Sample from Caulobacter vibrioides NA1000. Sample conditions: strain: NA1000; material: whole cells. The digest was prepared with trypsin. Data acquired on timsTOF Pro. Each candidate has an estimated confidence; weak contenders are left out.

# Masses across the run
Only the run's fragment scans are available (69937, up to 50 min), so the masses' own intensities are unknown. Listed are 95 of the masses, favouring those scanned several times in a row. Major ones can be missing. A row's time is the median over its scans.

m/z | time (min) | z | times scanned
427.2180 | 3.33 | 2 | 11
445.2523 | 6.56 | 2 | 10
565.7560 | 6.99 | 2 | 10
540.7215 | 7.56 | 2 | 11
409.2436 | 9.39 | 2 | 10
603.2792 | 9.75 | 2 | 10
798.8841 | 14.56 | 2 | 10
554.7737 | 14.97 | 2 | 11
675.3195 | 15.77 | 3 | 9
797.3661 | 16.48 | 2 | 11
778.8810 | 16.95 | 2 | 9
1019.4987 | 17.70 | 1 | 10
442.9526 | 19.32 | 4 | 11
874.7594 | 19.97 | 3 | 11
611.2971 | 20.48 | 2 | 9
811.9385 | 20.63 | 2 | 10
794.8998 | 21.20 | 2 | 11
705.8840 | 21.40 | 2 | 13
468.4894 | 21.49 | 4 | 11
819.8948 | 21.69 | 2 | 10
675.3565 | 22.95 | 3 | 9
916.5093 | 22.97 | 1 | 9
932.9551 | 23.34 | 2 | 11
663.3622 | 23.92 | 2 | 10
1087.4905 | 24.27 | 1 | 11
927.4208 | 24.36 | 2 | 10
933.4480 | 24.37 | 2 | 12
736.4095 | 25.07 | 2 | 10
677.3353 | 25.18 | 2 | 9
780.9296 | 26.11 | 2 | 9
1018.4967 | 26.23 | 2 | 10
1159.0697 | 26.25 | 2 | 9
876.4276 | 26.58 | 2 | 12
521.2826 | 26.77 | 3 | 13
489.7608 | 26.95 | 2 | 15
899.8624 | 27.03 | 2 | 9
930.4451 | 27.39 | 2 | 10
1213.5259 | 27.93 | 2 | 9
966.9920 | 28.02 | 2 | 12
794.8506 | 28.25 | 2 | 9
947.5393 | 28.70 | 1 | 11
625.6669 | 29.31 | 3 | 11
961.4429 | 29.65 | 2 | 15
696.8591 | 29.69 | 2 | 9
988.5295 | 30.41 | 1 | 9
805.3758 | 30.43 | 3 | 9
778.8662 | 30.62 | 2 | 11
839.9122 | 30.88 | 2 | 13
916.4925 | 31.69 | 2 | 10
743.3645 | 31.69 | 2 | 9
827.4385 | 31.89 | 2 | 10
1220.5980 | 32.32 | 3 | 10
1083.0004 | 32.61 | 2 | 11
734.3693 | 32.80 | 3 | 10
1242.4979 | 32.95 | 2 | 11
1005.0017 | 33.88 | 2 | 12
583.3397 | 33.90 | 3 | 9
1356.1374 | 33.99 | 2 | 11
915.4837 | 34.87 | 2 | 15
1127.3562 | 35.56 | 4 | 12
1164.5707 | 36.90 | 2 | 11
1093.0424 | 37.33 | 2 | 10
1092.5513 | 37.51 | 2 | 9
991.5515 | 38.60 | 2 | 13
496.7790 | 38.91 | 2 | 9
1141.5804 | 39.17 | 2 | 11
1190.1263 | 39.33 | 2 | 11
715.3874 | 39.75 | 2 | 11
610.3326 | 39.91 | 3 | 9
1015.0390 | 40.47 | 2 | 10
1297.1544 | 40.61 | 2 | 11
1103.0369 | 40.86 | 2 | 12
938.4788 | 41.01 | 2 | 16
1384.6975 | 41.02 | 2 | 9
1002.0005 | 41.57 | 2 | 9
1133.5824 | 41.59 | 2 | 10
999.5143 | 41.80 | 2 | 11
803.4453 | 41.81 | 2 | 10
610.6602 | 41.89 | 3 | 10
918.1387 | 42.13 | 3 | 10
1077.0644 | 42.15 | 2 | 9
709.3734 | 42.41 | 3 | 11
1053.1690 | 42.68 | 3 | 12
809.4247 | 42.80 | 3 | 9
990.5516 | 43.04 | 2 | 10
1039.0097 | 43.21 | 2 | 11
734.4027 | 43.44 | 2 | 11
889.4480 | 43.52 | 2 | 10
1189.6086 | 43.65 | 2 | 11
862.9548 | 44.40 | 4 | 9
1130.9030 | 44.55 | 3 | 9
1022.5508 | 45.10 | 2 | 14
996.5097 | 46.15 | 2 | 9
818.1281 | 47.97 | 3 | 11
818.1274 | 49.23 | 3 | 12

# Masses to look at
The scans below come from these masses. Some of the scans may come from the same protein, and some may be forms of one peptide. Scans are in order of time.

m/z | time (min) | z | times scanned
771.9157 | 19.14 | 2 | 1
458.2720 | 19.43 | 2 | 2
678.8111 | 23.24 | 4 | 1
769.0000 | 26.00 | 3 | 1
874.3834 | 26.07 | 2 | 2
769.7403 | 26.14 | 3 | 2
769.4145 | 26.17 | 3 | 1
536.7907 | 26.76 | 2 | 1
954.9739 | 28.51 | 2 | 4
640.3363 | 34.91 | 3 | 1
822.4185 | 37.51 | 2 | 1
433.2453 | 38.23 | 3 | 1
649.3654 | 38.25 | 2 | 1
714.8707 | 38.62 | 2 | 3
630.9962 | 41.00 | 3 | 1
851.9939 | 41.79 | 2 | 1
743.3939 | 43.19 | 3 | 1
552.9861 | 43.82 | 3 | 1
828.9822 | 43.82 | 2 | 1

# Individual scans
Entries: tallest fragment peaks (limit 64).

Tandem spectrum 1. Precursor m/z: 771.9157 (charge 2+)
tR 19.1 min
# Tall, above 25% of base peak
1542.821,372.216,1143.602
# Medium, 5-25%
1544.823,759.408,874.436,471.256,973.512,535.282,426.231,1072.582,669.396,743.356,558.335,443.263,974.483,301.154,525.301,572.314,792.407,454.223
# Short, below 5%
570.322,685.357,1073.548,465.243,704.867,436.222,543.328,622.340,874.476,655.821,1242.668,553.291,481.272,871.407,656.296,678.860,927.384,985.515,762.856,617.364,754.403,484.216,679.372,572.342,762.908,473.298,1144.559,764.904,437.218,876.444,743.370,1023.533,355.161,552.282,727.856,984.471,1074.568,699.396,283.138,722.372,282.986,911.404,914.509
Candidate: VSNVAVVDSNGKPTR
Match probability: 99%
Protein: Large ribosomal subunit protein uL24 (rplX, B8H4E5)
Explained peaks: b(3)-H2O+ = 283.138, b(3)+ = 301.154, a(5)+ = 443.263, b(5)-NH3+ = 454.223, b(5)+ = 471.256, b(6)-NH3+ = 553.291, y(5)+ = 558.335, b(6)+ = 570.322, y(11)++ = 572.314, b(7)+ = 669.396, y(13)++ = 678.860, y(14)++ = 722.372, y(7)+ = 759.408, prec-H2O++ = 762.908, y(8)+ = 874.436, y(9)+ = 973.512, y(10)+ = 1072.582, y(11)+ = 1143.602, y(12)+ = 1242.668, prec+ = 1542.821

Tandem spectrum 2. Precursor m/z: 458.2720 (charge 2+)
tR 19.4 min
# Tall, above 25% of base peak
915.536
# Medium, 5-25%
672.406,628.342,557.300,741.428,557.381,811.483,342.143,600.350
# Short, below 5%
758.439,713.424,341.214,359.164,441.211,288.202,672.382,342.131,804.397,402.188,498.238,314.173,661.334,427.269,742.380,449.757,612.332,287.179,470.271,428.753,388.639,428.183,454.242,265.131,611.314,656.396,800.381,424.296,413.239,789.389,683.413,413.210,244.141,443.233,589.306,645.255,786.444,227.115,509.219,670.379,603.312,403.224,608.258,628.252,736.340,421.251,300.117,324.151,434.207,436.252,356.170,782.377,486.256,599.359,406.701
Candidate: SRDVVALR
Match probability: 98%
Protein: Cell development regulator SpmY (spmY, A0A0H3C7R4)
Explained peaks: b(2)-NH3+ = 227.115, b(2)+ = 244.141, y(2)+ = 288.202, internal DVV = 314.173, b(3)-NH3+ = 342.143, b(3)+ = 359.164, b(4)-NH3+ = 441.211, prec-NH3++ = 449.757, internal RDVV = 470.271, b(5)+ = 557.300, y(5)+ = 557.381, a(6)+ = 600.350, b(6)-NH3+ = 611.314, b(6)+ = 628.342, y(6)+ = 672.406, b(7)+ = 741.428, y(7)-NH3+ = 811.483, prec+ = 915.536

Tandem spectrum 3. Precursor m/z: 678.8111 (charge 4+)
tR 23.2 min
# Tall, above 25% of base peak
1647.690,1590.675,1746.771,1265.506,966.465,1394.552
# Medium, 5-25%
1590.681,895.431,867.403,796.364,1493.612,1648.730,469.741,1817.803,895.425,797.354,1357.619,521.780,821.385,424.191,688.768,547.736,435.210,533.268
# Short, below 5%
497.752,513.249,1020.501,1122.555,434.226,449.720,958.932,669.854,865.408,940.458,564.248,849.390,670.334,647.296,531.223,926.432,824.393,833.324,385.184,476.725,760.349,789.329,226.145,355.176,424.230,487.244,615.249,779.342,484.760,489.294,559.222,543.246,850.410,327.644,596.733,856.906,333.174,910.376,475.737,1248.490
Candidate: AAHKGESDVAVGPVEGDEDREEMER
Match probability: 90%
Protein: Cell development regulator SpmY (spmY, A0A0H3C7R4)
Explained peaks: y(3)+ = 435.210, b(11)++ = 533.268, y(4)+ = 564.248, y(11)-H2O++ = 688.768, b(8)-NH3+ = 779.342, b(8)+ = 796.364, y(6)+ = 849.390, b(9)+ = 895.425, y(17)++ = 958.932, b(10)+ = 966.465, b(12)+ = 1122.555, y(10)-NH3+ = 1248.490, y(10)+ = 1265.506, y(11)+ = 1394.552, y(12)+ = 1493.612, y(13)+ = 1590.675, y(14)+ = 1647.690, y(15)+ = 1746.771, y(16)+ = 1817.803

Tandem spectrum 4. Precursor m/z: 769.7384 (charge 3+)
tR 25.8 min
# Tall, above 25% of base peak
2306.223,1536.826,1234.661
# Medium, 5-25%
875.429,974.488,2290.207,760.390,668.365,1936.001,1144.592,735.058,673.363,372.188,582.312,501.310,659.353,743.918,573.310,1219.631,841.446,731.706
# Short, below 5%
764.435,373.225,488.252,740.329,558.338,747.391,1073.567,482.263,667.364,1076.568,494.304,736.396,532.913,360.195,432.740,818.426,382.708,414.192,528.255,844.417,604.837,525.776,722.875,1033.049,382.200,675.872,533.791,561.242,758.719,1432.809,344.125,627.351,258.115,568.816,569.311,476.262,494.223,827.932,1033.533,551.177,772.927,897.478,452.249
Candidate: NKEAALHVSNVAVVDSN[Deamidated]GKPTR
Match probability: 99%
Protein: Large ribosomal subunit protein uL24 (rplX, B8H4E5)
Explained peaks: b(3)+ = 372.188, y(3)+ = 373.225, b(7)++ = 382.708, y(4)+ = 501.310, y(5)+ = 558.338, b(11)-H2O++ = 573.310, b(11)++ = 582.312, b(6)+ = 627.351, b(13)++ = 667.364, y(6)+ = 673.363, y(14)++ = 722.875, b(7)-NH3+ = 747.391, y(7)+ = 760.390, y(8)+ = 875.429, y(17)++ = 897.478, y(9)+ = 974.488, y(20)++ = 1033.049, y(10)+ = 1073.567, y(11)+ = 1144.592, b(12)+ = 1234.661, b(14)+ = 1432.809, y(19)+ = 1936.001

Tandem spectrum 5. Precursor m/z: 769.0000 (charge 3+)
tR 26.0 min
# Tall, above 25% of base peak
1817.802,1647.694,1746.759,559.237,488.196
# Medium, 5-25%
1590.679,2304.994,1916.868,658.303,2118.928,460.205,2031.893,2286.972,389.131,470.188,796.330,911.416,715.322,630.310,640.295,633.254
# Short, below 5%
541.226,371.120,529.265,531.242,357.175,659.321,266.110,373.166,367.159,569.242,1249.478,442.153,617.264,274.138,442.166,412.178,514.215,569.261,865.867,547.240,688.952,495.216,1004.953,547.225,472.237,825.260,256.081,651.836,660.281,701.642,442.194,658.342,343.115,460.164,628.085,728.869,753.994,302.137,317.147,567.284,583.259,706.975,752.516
Against scan 3, this peptide measures about 407.24 Da lighter. Shared peaks include scan 3's y(13)+, y(14)+, y(15)+ and y(16)+. Shifted by that mass: that scan's b(8)+ to 389.131 (b(4)+ here), b(9)+ to 488.196 (b(5)+ here), b(10)+ to 559.237 (b(6)+ here), b(12)+ to 715.322 (b(8)+ here).
Candidate: GESDVAVGPVEGDEDREEMER
Match probability: 90%
Protein: Cell development regulator SpmY (spmY, A0A0H3C7R4)
Explained peaks: internal SDV = 302.137, b(4)-H2O+ = 371.120, b(4)+ = 389.131, a(5)+ = 460.205, b(5)-H2O+ = 470.188, b(5)+ = 488.196, a(6)+ = 531.242, b(6)-H2O+ = 541.226, y(4)-NH3+ = 547.225, b(6)+ = 559.237, a(7)+ = 630.310, y(10)++ = 633.254, b(7)-H2O+ = 640.295, b(7)+ = 658.303, y(19)+++ = 706.975, b(8)+ = 715.322, y(13)+ = 1590.679, y(14)+ = 1647.694, y(15)+ = 1746.759, y(16)+ = 1817.802, y(17)+ = 1916.868, y(18)+ = 2031.893, y(19)+ = 2118.928, prec+ = 2304.994

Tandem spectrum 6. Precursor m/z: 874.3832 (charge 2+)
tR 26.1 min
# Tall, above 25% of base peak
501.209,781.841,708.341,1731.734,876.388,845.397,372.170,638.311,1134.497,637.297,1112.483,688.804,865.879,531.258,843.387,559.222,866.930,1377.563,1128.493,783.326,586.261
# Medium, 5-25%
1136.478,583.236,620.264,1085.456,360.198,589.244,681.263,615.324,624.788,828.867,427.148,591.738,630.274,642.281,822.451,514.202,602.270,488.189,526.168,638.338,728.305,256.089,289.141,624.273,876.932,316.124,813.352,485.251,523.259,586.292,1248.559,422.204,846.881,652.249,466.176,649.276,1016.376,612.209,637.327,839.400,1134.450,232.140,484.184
Candidate: GQWEIC[Carbamidomethyl]EHANYQGR
Match probability: 99%
Protein: Beta/gamma crystallin family protein (CCNA_01076, A0A0H3C6F3)
Explained peaks: y(2)+ = 232.140, y(3)+ = 360.198, b(3)+ = 372.170, b(4)-NH3+ = 484.184, b(4)+ = 501.209, y(4)+ = 523.259, y(9)-NH3++ = 559.222, internal WEIC[Carbamidomethyl] = 589.244, y(10)++ = 624.273, y(5)+ = 637.297, y(11)++ = 688.804, y(6)+ = 708.341, y(12)++ = 781.841, y(7)+ = 845.397, prec-NH3++ = 865.879

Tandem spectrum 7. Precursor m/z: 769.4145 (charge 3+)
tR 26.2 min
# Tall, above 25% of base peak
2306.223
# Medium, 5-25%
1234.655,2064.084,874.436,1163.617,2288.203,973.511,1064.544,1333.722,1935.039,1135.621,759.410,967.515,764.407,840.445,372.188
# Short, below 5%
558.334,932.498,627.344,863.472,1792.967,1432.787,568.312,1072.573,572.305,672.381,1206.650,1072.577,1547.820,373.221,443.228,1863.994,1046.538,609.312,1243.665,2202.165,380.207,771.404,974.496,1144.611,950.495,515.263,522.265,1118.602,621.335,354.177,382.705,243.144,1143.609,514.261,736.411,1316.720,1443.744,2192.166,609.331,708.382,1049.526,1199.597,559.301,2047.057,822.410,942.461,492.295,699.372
Compared with scan 4, the neutral mass is about 0.97 Da lighter. Shared peaks include that scan's b(3)+, b(6)+, b(7)++, b(12)+, b(14)+, y(3)+ and y(5)+. Shifted by that mass: that scan's y(6)+ to 672.381, y(7)+ to 759.410, y(9)+ to 973.511, y(10)+ to 1072.573, y(11)+ to 1143.609.
Candidate: NKEAALHVSNVAVVDSNGKPTR
Match probability: 99%
Protein: Large ribosomal subunit protein uL24 (rplX, B8H4E5)
Explained peaks: b(2)+ = 243.144, b(3)-H2O+ = 354.177, b(3)+ = 372.188, y(3)+ = 373.221, y(7)++ = 380.207, b(7)++ = 382.705, b(4)+ = 443.228, b(5)+ = 514.261, y(5)+ = 558.334, y(11)++ = 572.305, b(12)-NH3++ = 609.312, b(6)-H2O+ = 609.331, b(6)+ = 627.344, y(6)+ = 672.381, b(14)-NH3++ = 708.382, a(7)+ = 736.411, y(7)+ = 759.410, b(7)+ = 764.407, y(16)++ = 840.445, b(8)+ = 863.472, y(8)+ = 874.436, y(18)++ = 932.498, b(9)+ = 950.495, b(19)++ = 967.515, y(9)+ = 973.511, b(10)-H2O+ = 1046.538, b(10)+ = 1064.544, y(10)+ = 1072.573, a(11)+ = 1135.621, y(11)+ = 1143.609, y(11)+ M+1 = 1144.611, b(11)+ = 1163.617, a(12)+ = 1206.650, b(12)+ = 1234.655, b(13)+ = 1333.722, b(14)+ = 1432.787, y(14)+ = 1443.744, b(15)+ = 1547.820, y(17)+ = 1792.967, y(18)+ = 1863.994, y(19)+ = 1935.039, y(20)-NH3+ = 2047.057, y(20)+ = 2064.084, y(21)+ = 2192.166, prec+ = 2306.223

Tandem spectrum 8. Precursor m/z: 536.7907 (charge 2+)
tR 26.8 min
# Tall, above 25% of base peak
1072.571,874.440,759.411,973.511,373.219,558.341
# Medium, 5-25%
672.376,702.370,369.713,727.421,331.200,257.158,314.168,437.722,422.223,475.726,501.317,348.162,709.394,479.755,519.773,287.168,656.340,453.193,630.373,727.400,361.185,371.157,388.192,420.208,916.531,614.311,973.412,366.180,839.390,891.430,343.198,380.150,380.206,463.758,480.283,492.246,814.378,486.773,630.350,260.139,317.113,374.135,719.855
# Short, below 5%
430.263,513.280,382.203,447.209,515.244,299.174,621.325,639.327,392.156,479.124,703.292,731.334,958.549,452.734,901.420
Compared with scan 1, the neutral mass is about 470.25 Da lighter. Shared peaks include that scan's y(5)+, y(7)+, y(8)+ and y(9)+.
Candidate: VVDSNGKPTR
Match probability: 99%
Protein: Large ribosomal subunit protein uL24 (rplX, B8H4E5)
Explained peaks: b(3)+ = 314.168, y(3)+ = 373.219, y(7)++ = 380.206, y(8)++ = 437.722, y(4)+ = 501.317, b(5)+ = 515.244, y(5)+ = 558.341, y(6)+ = 672.376, y(7)+ = 759.411, y(8)+ = 874.440, y(9)+ = 973.511, prec+ = 1072.571

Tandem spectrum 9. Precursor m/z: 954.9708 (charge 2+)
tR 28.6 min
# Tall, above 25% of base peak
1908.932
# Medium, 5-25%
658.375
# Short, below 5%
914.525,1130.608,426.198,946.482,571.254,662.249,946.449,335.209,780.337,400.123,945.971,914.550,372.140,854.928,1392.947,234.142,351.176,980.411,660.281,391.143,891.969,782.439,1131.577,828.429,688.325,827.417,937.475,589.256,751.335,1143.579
Candidate: EAGC[Carbamidomethyl]VYVTDAGKPIVDSK
Match probability: 90%
Protein: Dihydroorotase (CCNA_02526, A0A0H3CAV9)
Explained peaks: y(2)+ = 234.142, b(4)-H2O+ = 400.123, y(6)+ = 658.375, b(6)-H2O+ = 662.249, y(16)++ = 854.928, y(9)+ = 914.525, prec-H2O++ = 945.971, prec-NH3++ = 946.449, y(11)+ = 1130.608, prec+ = 1908.932

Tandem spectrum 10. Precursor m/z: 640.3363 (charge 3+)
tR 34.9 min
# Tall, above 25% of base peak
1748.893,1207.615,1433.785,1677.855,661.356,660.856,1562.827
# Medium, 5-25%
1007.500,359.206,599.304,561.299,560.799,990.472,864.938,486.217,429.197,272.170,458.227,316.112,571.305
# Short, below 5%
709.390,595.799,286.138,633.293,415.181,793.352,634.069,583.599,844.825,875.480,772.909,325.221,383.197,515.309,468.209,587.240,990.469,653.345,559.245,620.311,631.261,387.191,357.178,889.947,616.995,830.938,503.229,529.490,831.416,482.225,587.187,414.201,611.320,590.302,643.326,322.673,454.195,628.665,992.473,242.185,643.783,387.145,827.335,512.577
Candidate: AVADEILSLPEHERPSR
Match probability: 99%
Protein: Phosphoglycerate mutase (CCNA_02044, A0A0H3CAZ1)
Explained peaks: internal VAD = 286.138, internal ADE = 316.112, y(5)++ = 322.673, b(4)+ = 357.178, y(3)+ = 359.206, internal VADE = 415.181, internal ADEI = 429.197, a(5)+ = 458.227, b(5)-H2O+ = 468.209, b(5)+ = 486.217, y(4)+ = 515.309, y(9)++ = 560.799, y(9)++ M+1 = 561.299, a(6)+ = 571.305, y(10)-NH3++ = 595.799, b(6)+ = 599.304, y(11)++ = 660.856, y(11)++ M+1 = 661.356, y(13)-H2O++ = 772.909, y(8)-NH3+ = 990.472, y(8)+ = 1007.500, y(10)+ = 1207.615, y(12)+ = 1433.785, y(13)+ = 1562.827, y(14)+ = 1677.855, y(15)+ = 1748.893

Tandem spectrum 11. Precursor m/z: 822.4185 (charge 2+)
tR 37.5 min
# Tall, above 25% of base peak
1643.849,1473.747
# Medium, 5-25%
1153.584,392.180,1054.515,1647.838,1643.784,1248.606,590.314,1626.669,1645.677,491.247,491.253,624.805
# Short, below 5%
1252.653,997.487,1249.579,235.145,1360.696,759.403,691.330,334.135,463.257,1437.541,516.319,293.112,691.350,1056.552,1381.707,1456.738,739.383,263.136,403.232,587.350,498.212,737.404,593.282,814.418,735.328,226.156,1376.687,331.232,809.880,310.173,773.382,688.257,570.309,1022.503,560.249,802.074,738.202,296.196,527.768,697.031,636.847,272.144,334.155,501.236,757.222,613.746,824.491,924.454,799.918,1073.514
Candidate: VYEVVGDT[Dehydrated]PDLDIAR
Match probability: 20%
Close rivals: VYEVVGD[Dehydrated]TPDLDIAR, probability 10%; VYEVVGDTPD[Dehydrated]LDIAR, probability 10%
Protein: Beta/gamma crystallin family protein (CCNA_01076, A0A0H3C6F3), if the peptide is right
Explained peaks, assuming the first: a(2)+ = 235.145, b(2)+ = 263.136, b(3)+ = 392.180, a(4)+ = 463.257, b(4)+ = 491.247, y(10)++ = 527.768, y(5)+ = 587.350, b(5)+ = 590.314, y(13)++ = 691.350, b(9)-H2O+ = 924.454, y(9)+ = 997.487, y(10)+ = 1054.515, y(11)+ = 1153.584, y(12)+ = 1252.653, y(13)+ = 1381.707

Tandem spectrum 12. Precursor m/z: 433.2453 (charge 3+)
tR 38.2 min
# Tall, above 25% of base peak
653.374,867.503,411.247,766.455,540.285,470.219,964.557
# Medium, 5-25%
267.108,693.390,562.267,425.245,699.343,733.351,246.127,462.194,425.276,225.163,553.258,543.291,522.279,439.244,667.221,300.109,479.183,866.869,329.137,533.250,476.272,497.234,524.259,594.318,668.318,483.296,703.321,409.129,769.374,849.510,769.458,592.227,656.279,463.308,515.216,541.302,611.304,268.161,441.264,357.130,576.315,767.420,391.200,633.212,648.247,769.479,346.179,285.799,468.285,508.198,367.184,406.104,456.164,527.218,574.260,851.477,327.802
Candidate: SVFPTILEHVR
Match probability: 99%
Protein: Cell development regulator SpmY (spmY, A0A0H3C7R4)
Explained peaks: internal EH = 267.108, internal FPT = 346.179, y(3)+ = 411.247, y(7)-H2O++ = 425.245, internal PTIL = 425.276, y(4)-H2O+ = 522.279, y(4)+ = 540.285, y(5)+ = 653.374, y(6)+ = 766.455, y(7)+ = 867.503, y(8)+ = 964.557

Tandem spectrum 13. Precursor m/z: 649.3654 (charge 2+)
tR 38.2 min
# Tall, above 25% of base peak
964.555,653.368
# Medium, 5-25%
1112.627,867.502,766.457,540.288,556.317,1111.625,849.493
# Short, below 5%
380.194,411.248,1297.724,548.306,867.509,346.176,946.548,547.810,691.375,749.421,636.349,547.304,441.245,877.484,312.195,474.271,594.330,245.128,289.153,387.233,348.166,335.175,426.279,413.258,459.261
Same neutral mass as scan 12, at another charge and at about the same time. The peaks in common include scan 12's y(3)+, y(4)+, y(5)+, y(6)+, y(7)+ and y(8)+.
Candidate: SVFPTILEHVR
Match probability: 99%
Protein: Cell development regulator SpmY (spmY, A0A0H3C7R4)
Explained peaks: internal FP = 245.128, internal FPT = 346.176, internal LEH = 380.194, y(3)+ = 411.248, internal FPTI = 459.261, y(8)-NH3++ = 474.271, y(4)+ = 540.288, y(9)++ = 556.317, y(5)-NH3+ = 636.349, y(5)+ = 653.368, internal PTILEH = 691.375, y(6)+ = 766.457, y(7)-H2O+ = 849.493, y(7)+ = 867.502, y(8)-H2O+ = 946.548, y(8)+ = 964.555, y(9)+ = 1111.625, prec+ = 1297.724

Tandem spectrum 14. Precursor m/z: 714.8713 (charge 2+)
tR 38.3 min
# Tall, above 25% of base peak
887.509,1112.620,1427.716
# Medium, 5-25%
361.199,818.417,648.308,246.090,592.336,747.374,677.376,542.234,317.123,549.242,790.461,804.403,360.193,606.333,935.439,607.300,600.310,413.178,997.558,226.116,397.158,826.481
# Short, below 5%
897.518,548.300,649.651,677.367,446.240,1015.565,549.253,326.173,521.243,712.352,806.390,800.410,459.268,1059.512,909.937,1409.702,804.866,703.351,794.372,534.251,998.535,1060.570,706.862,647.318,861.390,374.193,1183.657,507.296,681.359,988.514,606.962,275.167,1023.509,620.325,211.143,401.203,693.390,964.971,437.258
Candidate: MNAPQPLAFVNAR
Match probability: 99%
Protein: Dihydroorotase (CCNA_02526, A0A0H3CAV9)
Explained peaks: internal PL = 211.143, internal PQ = 226.116, b(2)+ = 246.090, b(3)+ = 317.123, y(3)+ = 360.193, b(4)-NH3+ = 397.158, y(4)+ = 459.268, internal PQPLA = 507.296, b(5)+ = 542.234, y(10)-NH3++ = 548.300, y(11)++ = 592.336, y(5)+ = 606.333, y(6)+ = 677.376, y(7)+ = 790.461, b(8)-NH3+ = 806.390, y(8)+ = 887.509, y(9)-NH3+ = 998.535, y(9)+ = 1015.565, y(10)+ = 1112.620, y(11)+ = 1183.657

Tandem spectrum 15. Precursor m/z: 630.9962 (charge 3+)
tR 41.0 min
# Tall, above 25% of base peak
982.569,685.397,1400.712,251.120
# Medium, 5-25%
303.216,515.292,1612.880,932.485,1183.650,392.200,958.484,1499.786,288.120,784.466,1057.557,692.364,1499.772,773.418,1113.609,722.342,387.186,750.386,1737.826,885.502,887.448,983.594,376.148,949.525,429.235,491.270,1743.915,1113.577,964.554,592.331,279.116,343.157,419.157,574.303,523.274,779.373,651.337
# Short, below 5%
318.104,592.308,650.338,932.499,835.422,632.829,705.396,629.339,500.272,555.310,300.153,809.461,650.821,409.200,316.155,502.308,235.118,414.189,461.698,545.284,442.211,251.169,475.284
Candidate: FMLVTDAMPTVGLPDKR
Match probability: 99%
Protein: N-acetylglucosamine-6-phosphate deacetylase (CCNA_00452, A0A0H3C4P8)
Explained peaks: a(2)+ = 251.120, b(2)+ = 279.116, internal TDA = 288.120, y(2)+ = 303.216, internal VTDA = 387.186, b(3)+ = 392.200, internal TDAM = 419.157, internal LVTD = 429.235, b(4)+ = 491.270, y(4)+ = 515.292, b(5)-H2O+ = 574.303, b(5)+ = 592.308, y(12)++ = 650.338, y(6)+ = 685.397, y(14)++ = 750.386, y(7)+ = 784.466, y(8)+ = 885.502, y(9)-H2O+ = 964.554, y(9)+ = 982.569, y(10)+ = 1113.609, y(13)+ = 1400.712, y(14)+ = 1499.786, y(15)+ = 1612.880, y(16)+ = 1743.915

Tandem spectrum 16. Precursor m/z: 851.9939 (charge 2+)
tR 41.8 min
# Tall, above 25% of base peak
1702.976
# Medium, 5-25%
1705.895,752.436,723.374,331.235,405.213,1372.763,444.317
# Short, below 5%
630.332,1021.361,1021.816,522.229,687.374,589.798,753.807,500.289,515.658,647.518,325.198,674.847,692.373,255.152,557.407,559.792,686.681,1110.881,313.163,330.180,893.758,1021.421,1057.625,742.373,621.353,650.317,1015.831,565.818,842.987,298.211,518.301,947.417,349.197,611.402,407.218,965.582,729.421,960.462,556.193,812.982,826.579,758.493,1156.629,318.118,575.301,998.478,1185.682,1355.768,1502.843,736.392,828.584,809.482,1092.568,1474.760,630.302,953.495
Candidate: TVFGIEDDRLILIAK
Match probability: 99%
Protein: Phosphoglycerate mutase (CCNA_02044, A0A0H3CAZ1)
Explained peaks: b(3)-H2O+ = 330.180, y(3)+ = 331.235, b(4)+ = 405.213, y(4)+ = 444.317, b(5)-H2O+ = 500.289, b(5)+ = 518.301, y(5)+ = 557.407, b(11)++ = 630.332, y(7)+ = 826.579, prec-H2O++ = 842.987, y(10)+ = 1185.682, y(12)+ = 1355.768, b(12)+ = 1372.763, y(13)+ = 1502.843, prec+ = 1702.976

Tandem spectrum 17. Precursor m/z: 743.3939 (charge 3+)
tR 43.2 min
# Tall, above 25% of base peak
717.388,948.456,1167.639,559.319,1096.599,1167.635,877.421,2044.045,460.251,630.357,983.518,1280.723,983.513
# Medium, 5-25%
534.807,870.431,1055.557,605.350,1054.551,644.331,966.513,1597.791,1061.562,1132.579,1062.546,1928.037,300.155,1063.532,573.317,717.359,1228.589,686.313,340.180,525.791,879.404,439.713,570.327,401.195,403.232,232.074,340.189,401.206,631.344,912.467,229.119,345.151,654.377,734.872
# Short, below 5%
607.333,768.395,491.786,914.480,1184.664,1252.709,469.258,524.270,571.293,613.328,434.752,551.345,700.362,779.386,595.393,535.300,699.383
Candidate: AIDTSRPELLALAC[Carbamidomethyl]SAVGIDR
Match probability: 99%
Protein: Cell development regulator SpmY (spmY, A0A0H3C7R4)
Explained peaks: internal ID = 229.119, internal AC[Carbamidomethyl] = 232.074, b(3)+ = 300.155, internal PEL = 340.189, b(4)+ = 401.206, y(3)+ = 403.232, y(4)+ = 460.251, y(5)+ = 559.319, y(6)-NH3+ = 613.328, y(6)+ = 630.357, b(6)+ = 644.331, y(7)-H2O+ = 699.383, y(7)-NH3+ = 700.362, y(7)+ = 717.388, b(8)+ = 870.431, y(8)+ = 877.421, y(9)+ = 948.456, b(9)+ = 983.518, b(10)+ = 1096.599, y(11)+ = 1132.579, b(11)+ = 1167.635, b(12)+ = 1280.723, y(19)+ = 2044.045

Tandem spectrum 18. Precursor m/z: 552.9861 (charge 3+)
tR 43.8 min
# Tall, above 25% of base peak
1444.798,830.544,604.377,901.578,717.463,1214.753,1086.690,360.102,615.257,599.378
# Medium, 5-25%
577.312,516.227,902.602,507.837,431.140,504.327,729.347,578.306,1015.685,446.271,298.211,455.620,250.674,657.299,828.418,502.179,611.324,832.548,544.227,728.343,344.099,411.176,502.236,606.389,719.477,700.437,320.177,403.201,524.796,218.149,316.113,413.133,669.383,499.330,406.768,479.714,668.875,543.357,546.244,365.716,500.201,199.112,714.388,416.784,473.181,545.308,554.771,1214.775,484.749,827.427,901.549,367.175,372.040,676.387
Candidate: VIDDEALALLTSLKR
Match probability: 99%
Protein: N-acetylglucosamine-6-phosphate deacetylase (CCNA_00452, A0A0H3C4P8)
Explained peaks: internal LAL = 298.211, internal DEA = 316.113, internal DDE = 360.102, y(7)-H2O++ = 406.768, internal DDEA = 431.140, y(9)-NH3++ = 499.330, y(9)++ = 507.837, y(10)++ = 543.357, y(5)+ = 604.377, y(6)-NH3+ = 700.437, y(13)-NH3++ = 714.388, y(6)+ = 717.463, y(7)+ = 830.544, y(8)+ = 901.578, y(11)+ = 1214.753, y(13)+ = 1444.798

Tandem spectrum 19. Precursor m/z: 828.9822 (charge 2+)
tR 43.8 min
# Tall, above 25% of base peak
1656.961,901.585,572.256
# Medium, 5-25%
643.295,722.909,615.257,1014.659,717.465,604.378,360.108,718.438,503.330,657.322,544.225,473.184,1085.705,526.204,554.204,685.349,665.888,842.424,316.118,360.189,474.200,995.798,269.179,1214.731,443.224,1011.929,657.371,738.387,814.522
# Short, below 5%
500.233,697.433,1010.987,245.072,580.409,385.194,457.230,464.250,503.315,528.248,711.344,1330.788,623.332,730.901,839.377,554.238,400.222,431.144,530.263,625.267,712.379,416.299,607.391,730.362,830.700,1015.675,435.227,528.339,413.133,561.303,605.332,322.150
The same neutral mass as scan 18, at another charge and at about the same time. The peaks in common include scan 18's y(5)+, y(6)+ and y(8)+.
Candidate: VIDDEALALLTSLKR
Match probability: 99%
Protein: N-acetylglucosamine-6-phosphate deacetylase (CCNA_00452, A0A0H3C4P8)
Explained peaks: y(3)+ = 416.299, internal DDEA = 431.144, y(4)+ = 503.330, b(5)+ = 572.256, y(5)+ = 604.378, b(6)+ = 643.295, y(6)+ = 717.465, y(13)++ = 722.909, y(8)+ = 901.585, y(9)+ = 1014.659, y(10)+ = 1085.705, prec+ = 1656.961

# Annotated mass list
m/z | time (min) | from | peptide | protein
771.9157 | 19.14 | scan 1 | VSNVAVVDSNGKPTR | rplX
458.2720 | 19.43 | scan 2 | SRDVVALR | spmY
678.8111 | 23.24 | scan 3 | AAHKGESDVAVGPVEGDEDREEMER | spmY
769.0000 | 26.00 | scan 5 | GESDVAVGPVEGDEDREEMER | spmY
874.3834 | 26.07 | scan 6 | GQWEIC[Carbamidomethyl]EHANYQGR | Beta/gamma crystallin family protein (A0A0H3C6F3)
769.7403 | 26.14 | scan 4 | NKEAALHVSNVAVVDSN[Deamidated]GKPTR | rplX
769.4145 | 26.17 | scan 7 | NKEAALHVSNVAVVDSNGKPTR | rplX
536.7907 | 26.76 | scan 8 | VVDSNGKPTR | rplX
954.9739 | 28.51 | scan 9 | EAGC[Carbamidomethyl]VYVTDAGKPIVDSK | Dihydroorotase (A0A0H3CAV9)
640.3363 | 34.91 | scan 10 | AVADEILSLPEHERPSR | Phosphoglycerate mutase (A0A0H3CAZ1)
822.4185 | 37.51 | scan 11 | VYEVVGDT[Dehydrated]PDLDIAR (only a guess) | Beta/gamma crystallin family protein (A0A0H3C6F3), if the peptide is right
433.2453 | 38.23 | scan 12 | SVFPTILEHVR | spmY
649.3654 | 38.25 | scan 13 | SVFPTILEHVR | spmY
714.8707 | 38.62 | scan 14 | MNAPQPLAFVNAR | Dihydroorotase (A0A0H3CAV9)
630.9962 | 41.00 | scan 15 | FMLVTDAMPTVGLPDKR | N-acetylglucosamine-6-phosphate deacetylase (A0A0H3C4P8)
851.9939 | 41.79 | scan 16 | TVFGIEDDRLILIAK | Phosphoglycerate mutase (A0A0H3CAZ1)
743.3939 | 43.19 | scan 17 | AIDTSRPELLALAC[Carbamidomethyl]SAVGIDR | spmY
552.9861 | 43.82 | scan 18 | VIDDEALALLTSLKR | N-acetylglucosamine-6-phosphate deacetylase (A0A0H3C4P8)
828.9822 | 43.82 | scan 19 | VIDDEALALLTSLKR | N-acetylglucosamine-6-phosphate deacetylase (A0A0H3C4P8)

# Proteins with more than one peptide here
- Scans 1, 4, 7 and 8: 3 peptides of Large ribosomal subunit protein uL24 (rplX, B8H4E5). These scans cover residues 60-81 of its 104 residues.
- Scans 2, 3, 5, 12, 13 and 17: 5 peptides of Cell development regulator SpmY (spmY, A0A0H3C7R4). These scans cover residues 162-169, 219-243 and 290-321 of its 361 residues.
- Scans 9 and 14: 2 peptides of Dihydroorotase (CCNA_02526, A0A0H3CAV9). These scans cover residues 1-13 and 151-168 of its 433 residues.
- Scans 10 and 16: 2 peptides of Phosphoglycerate mutase (CCNA_02044, A0A0H3CAZ1). These scans cover residues 35-51 and 166-180 of its 189 residues.
- Scans 15, 18 and 19: 2 peptides of N-acetylglucosamine-6-phosphate deacetylase (CCNA_00452, A0A0H3C4P8). These scans cover residues 148-162 and 267-283 of its 378 residues.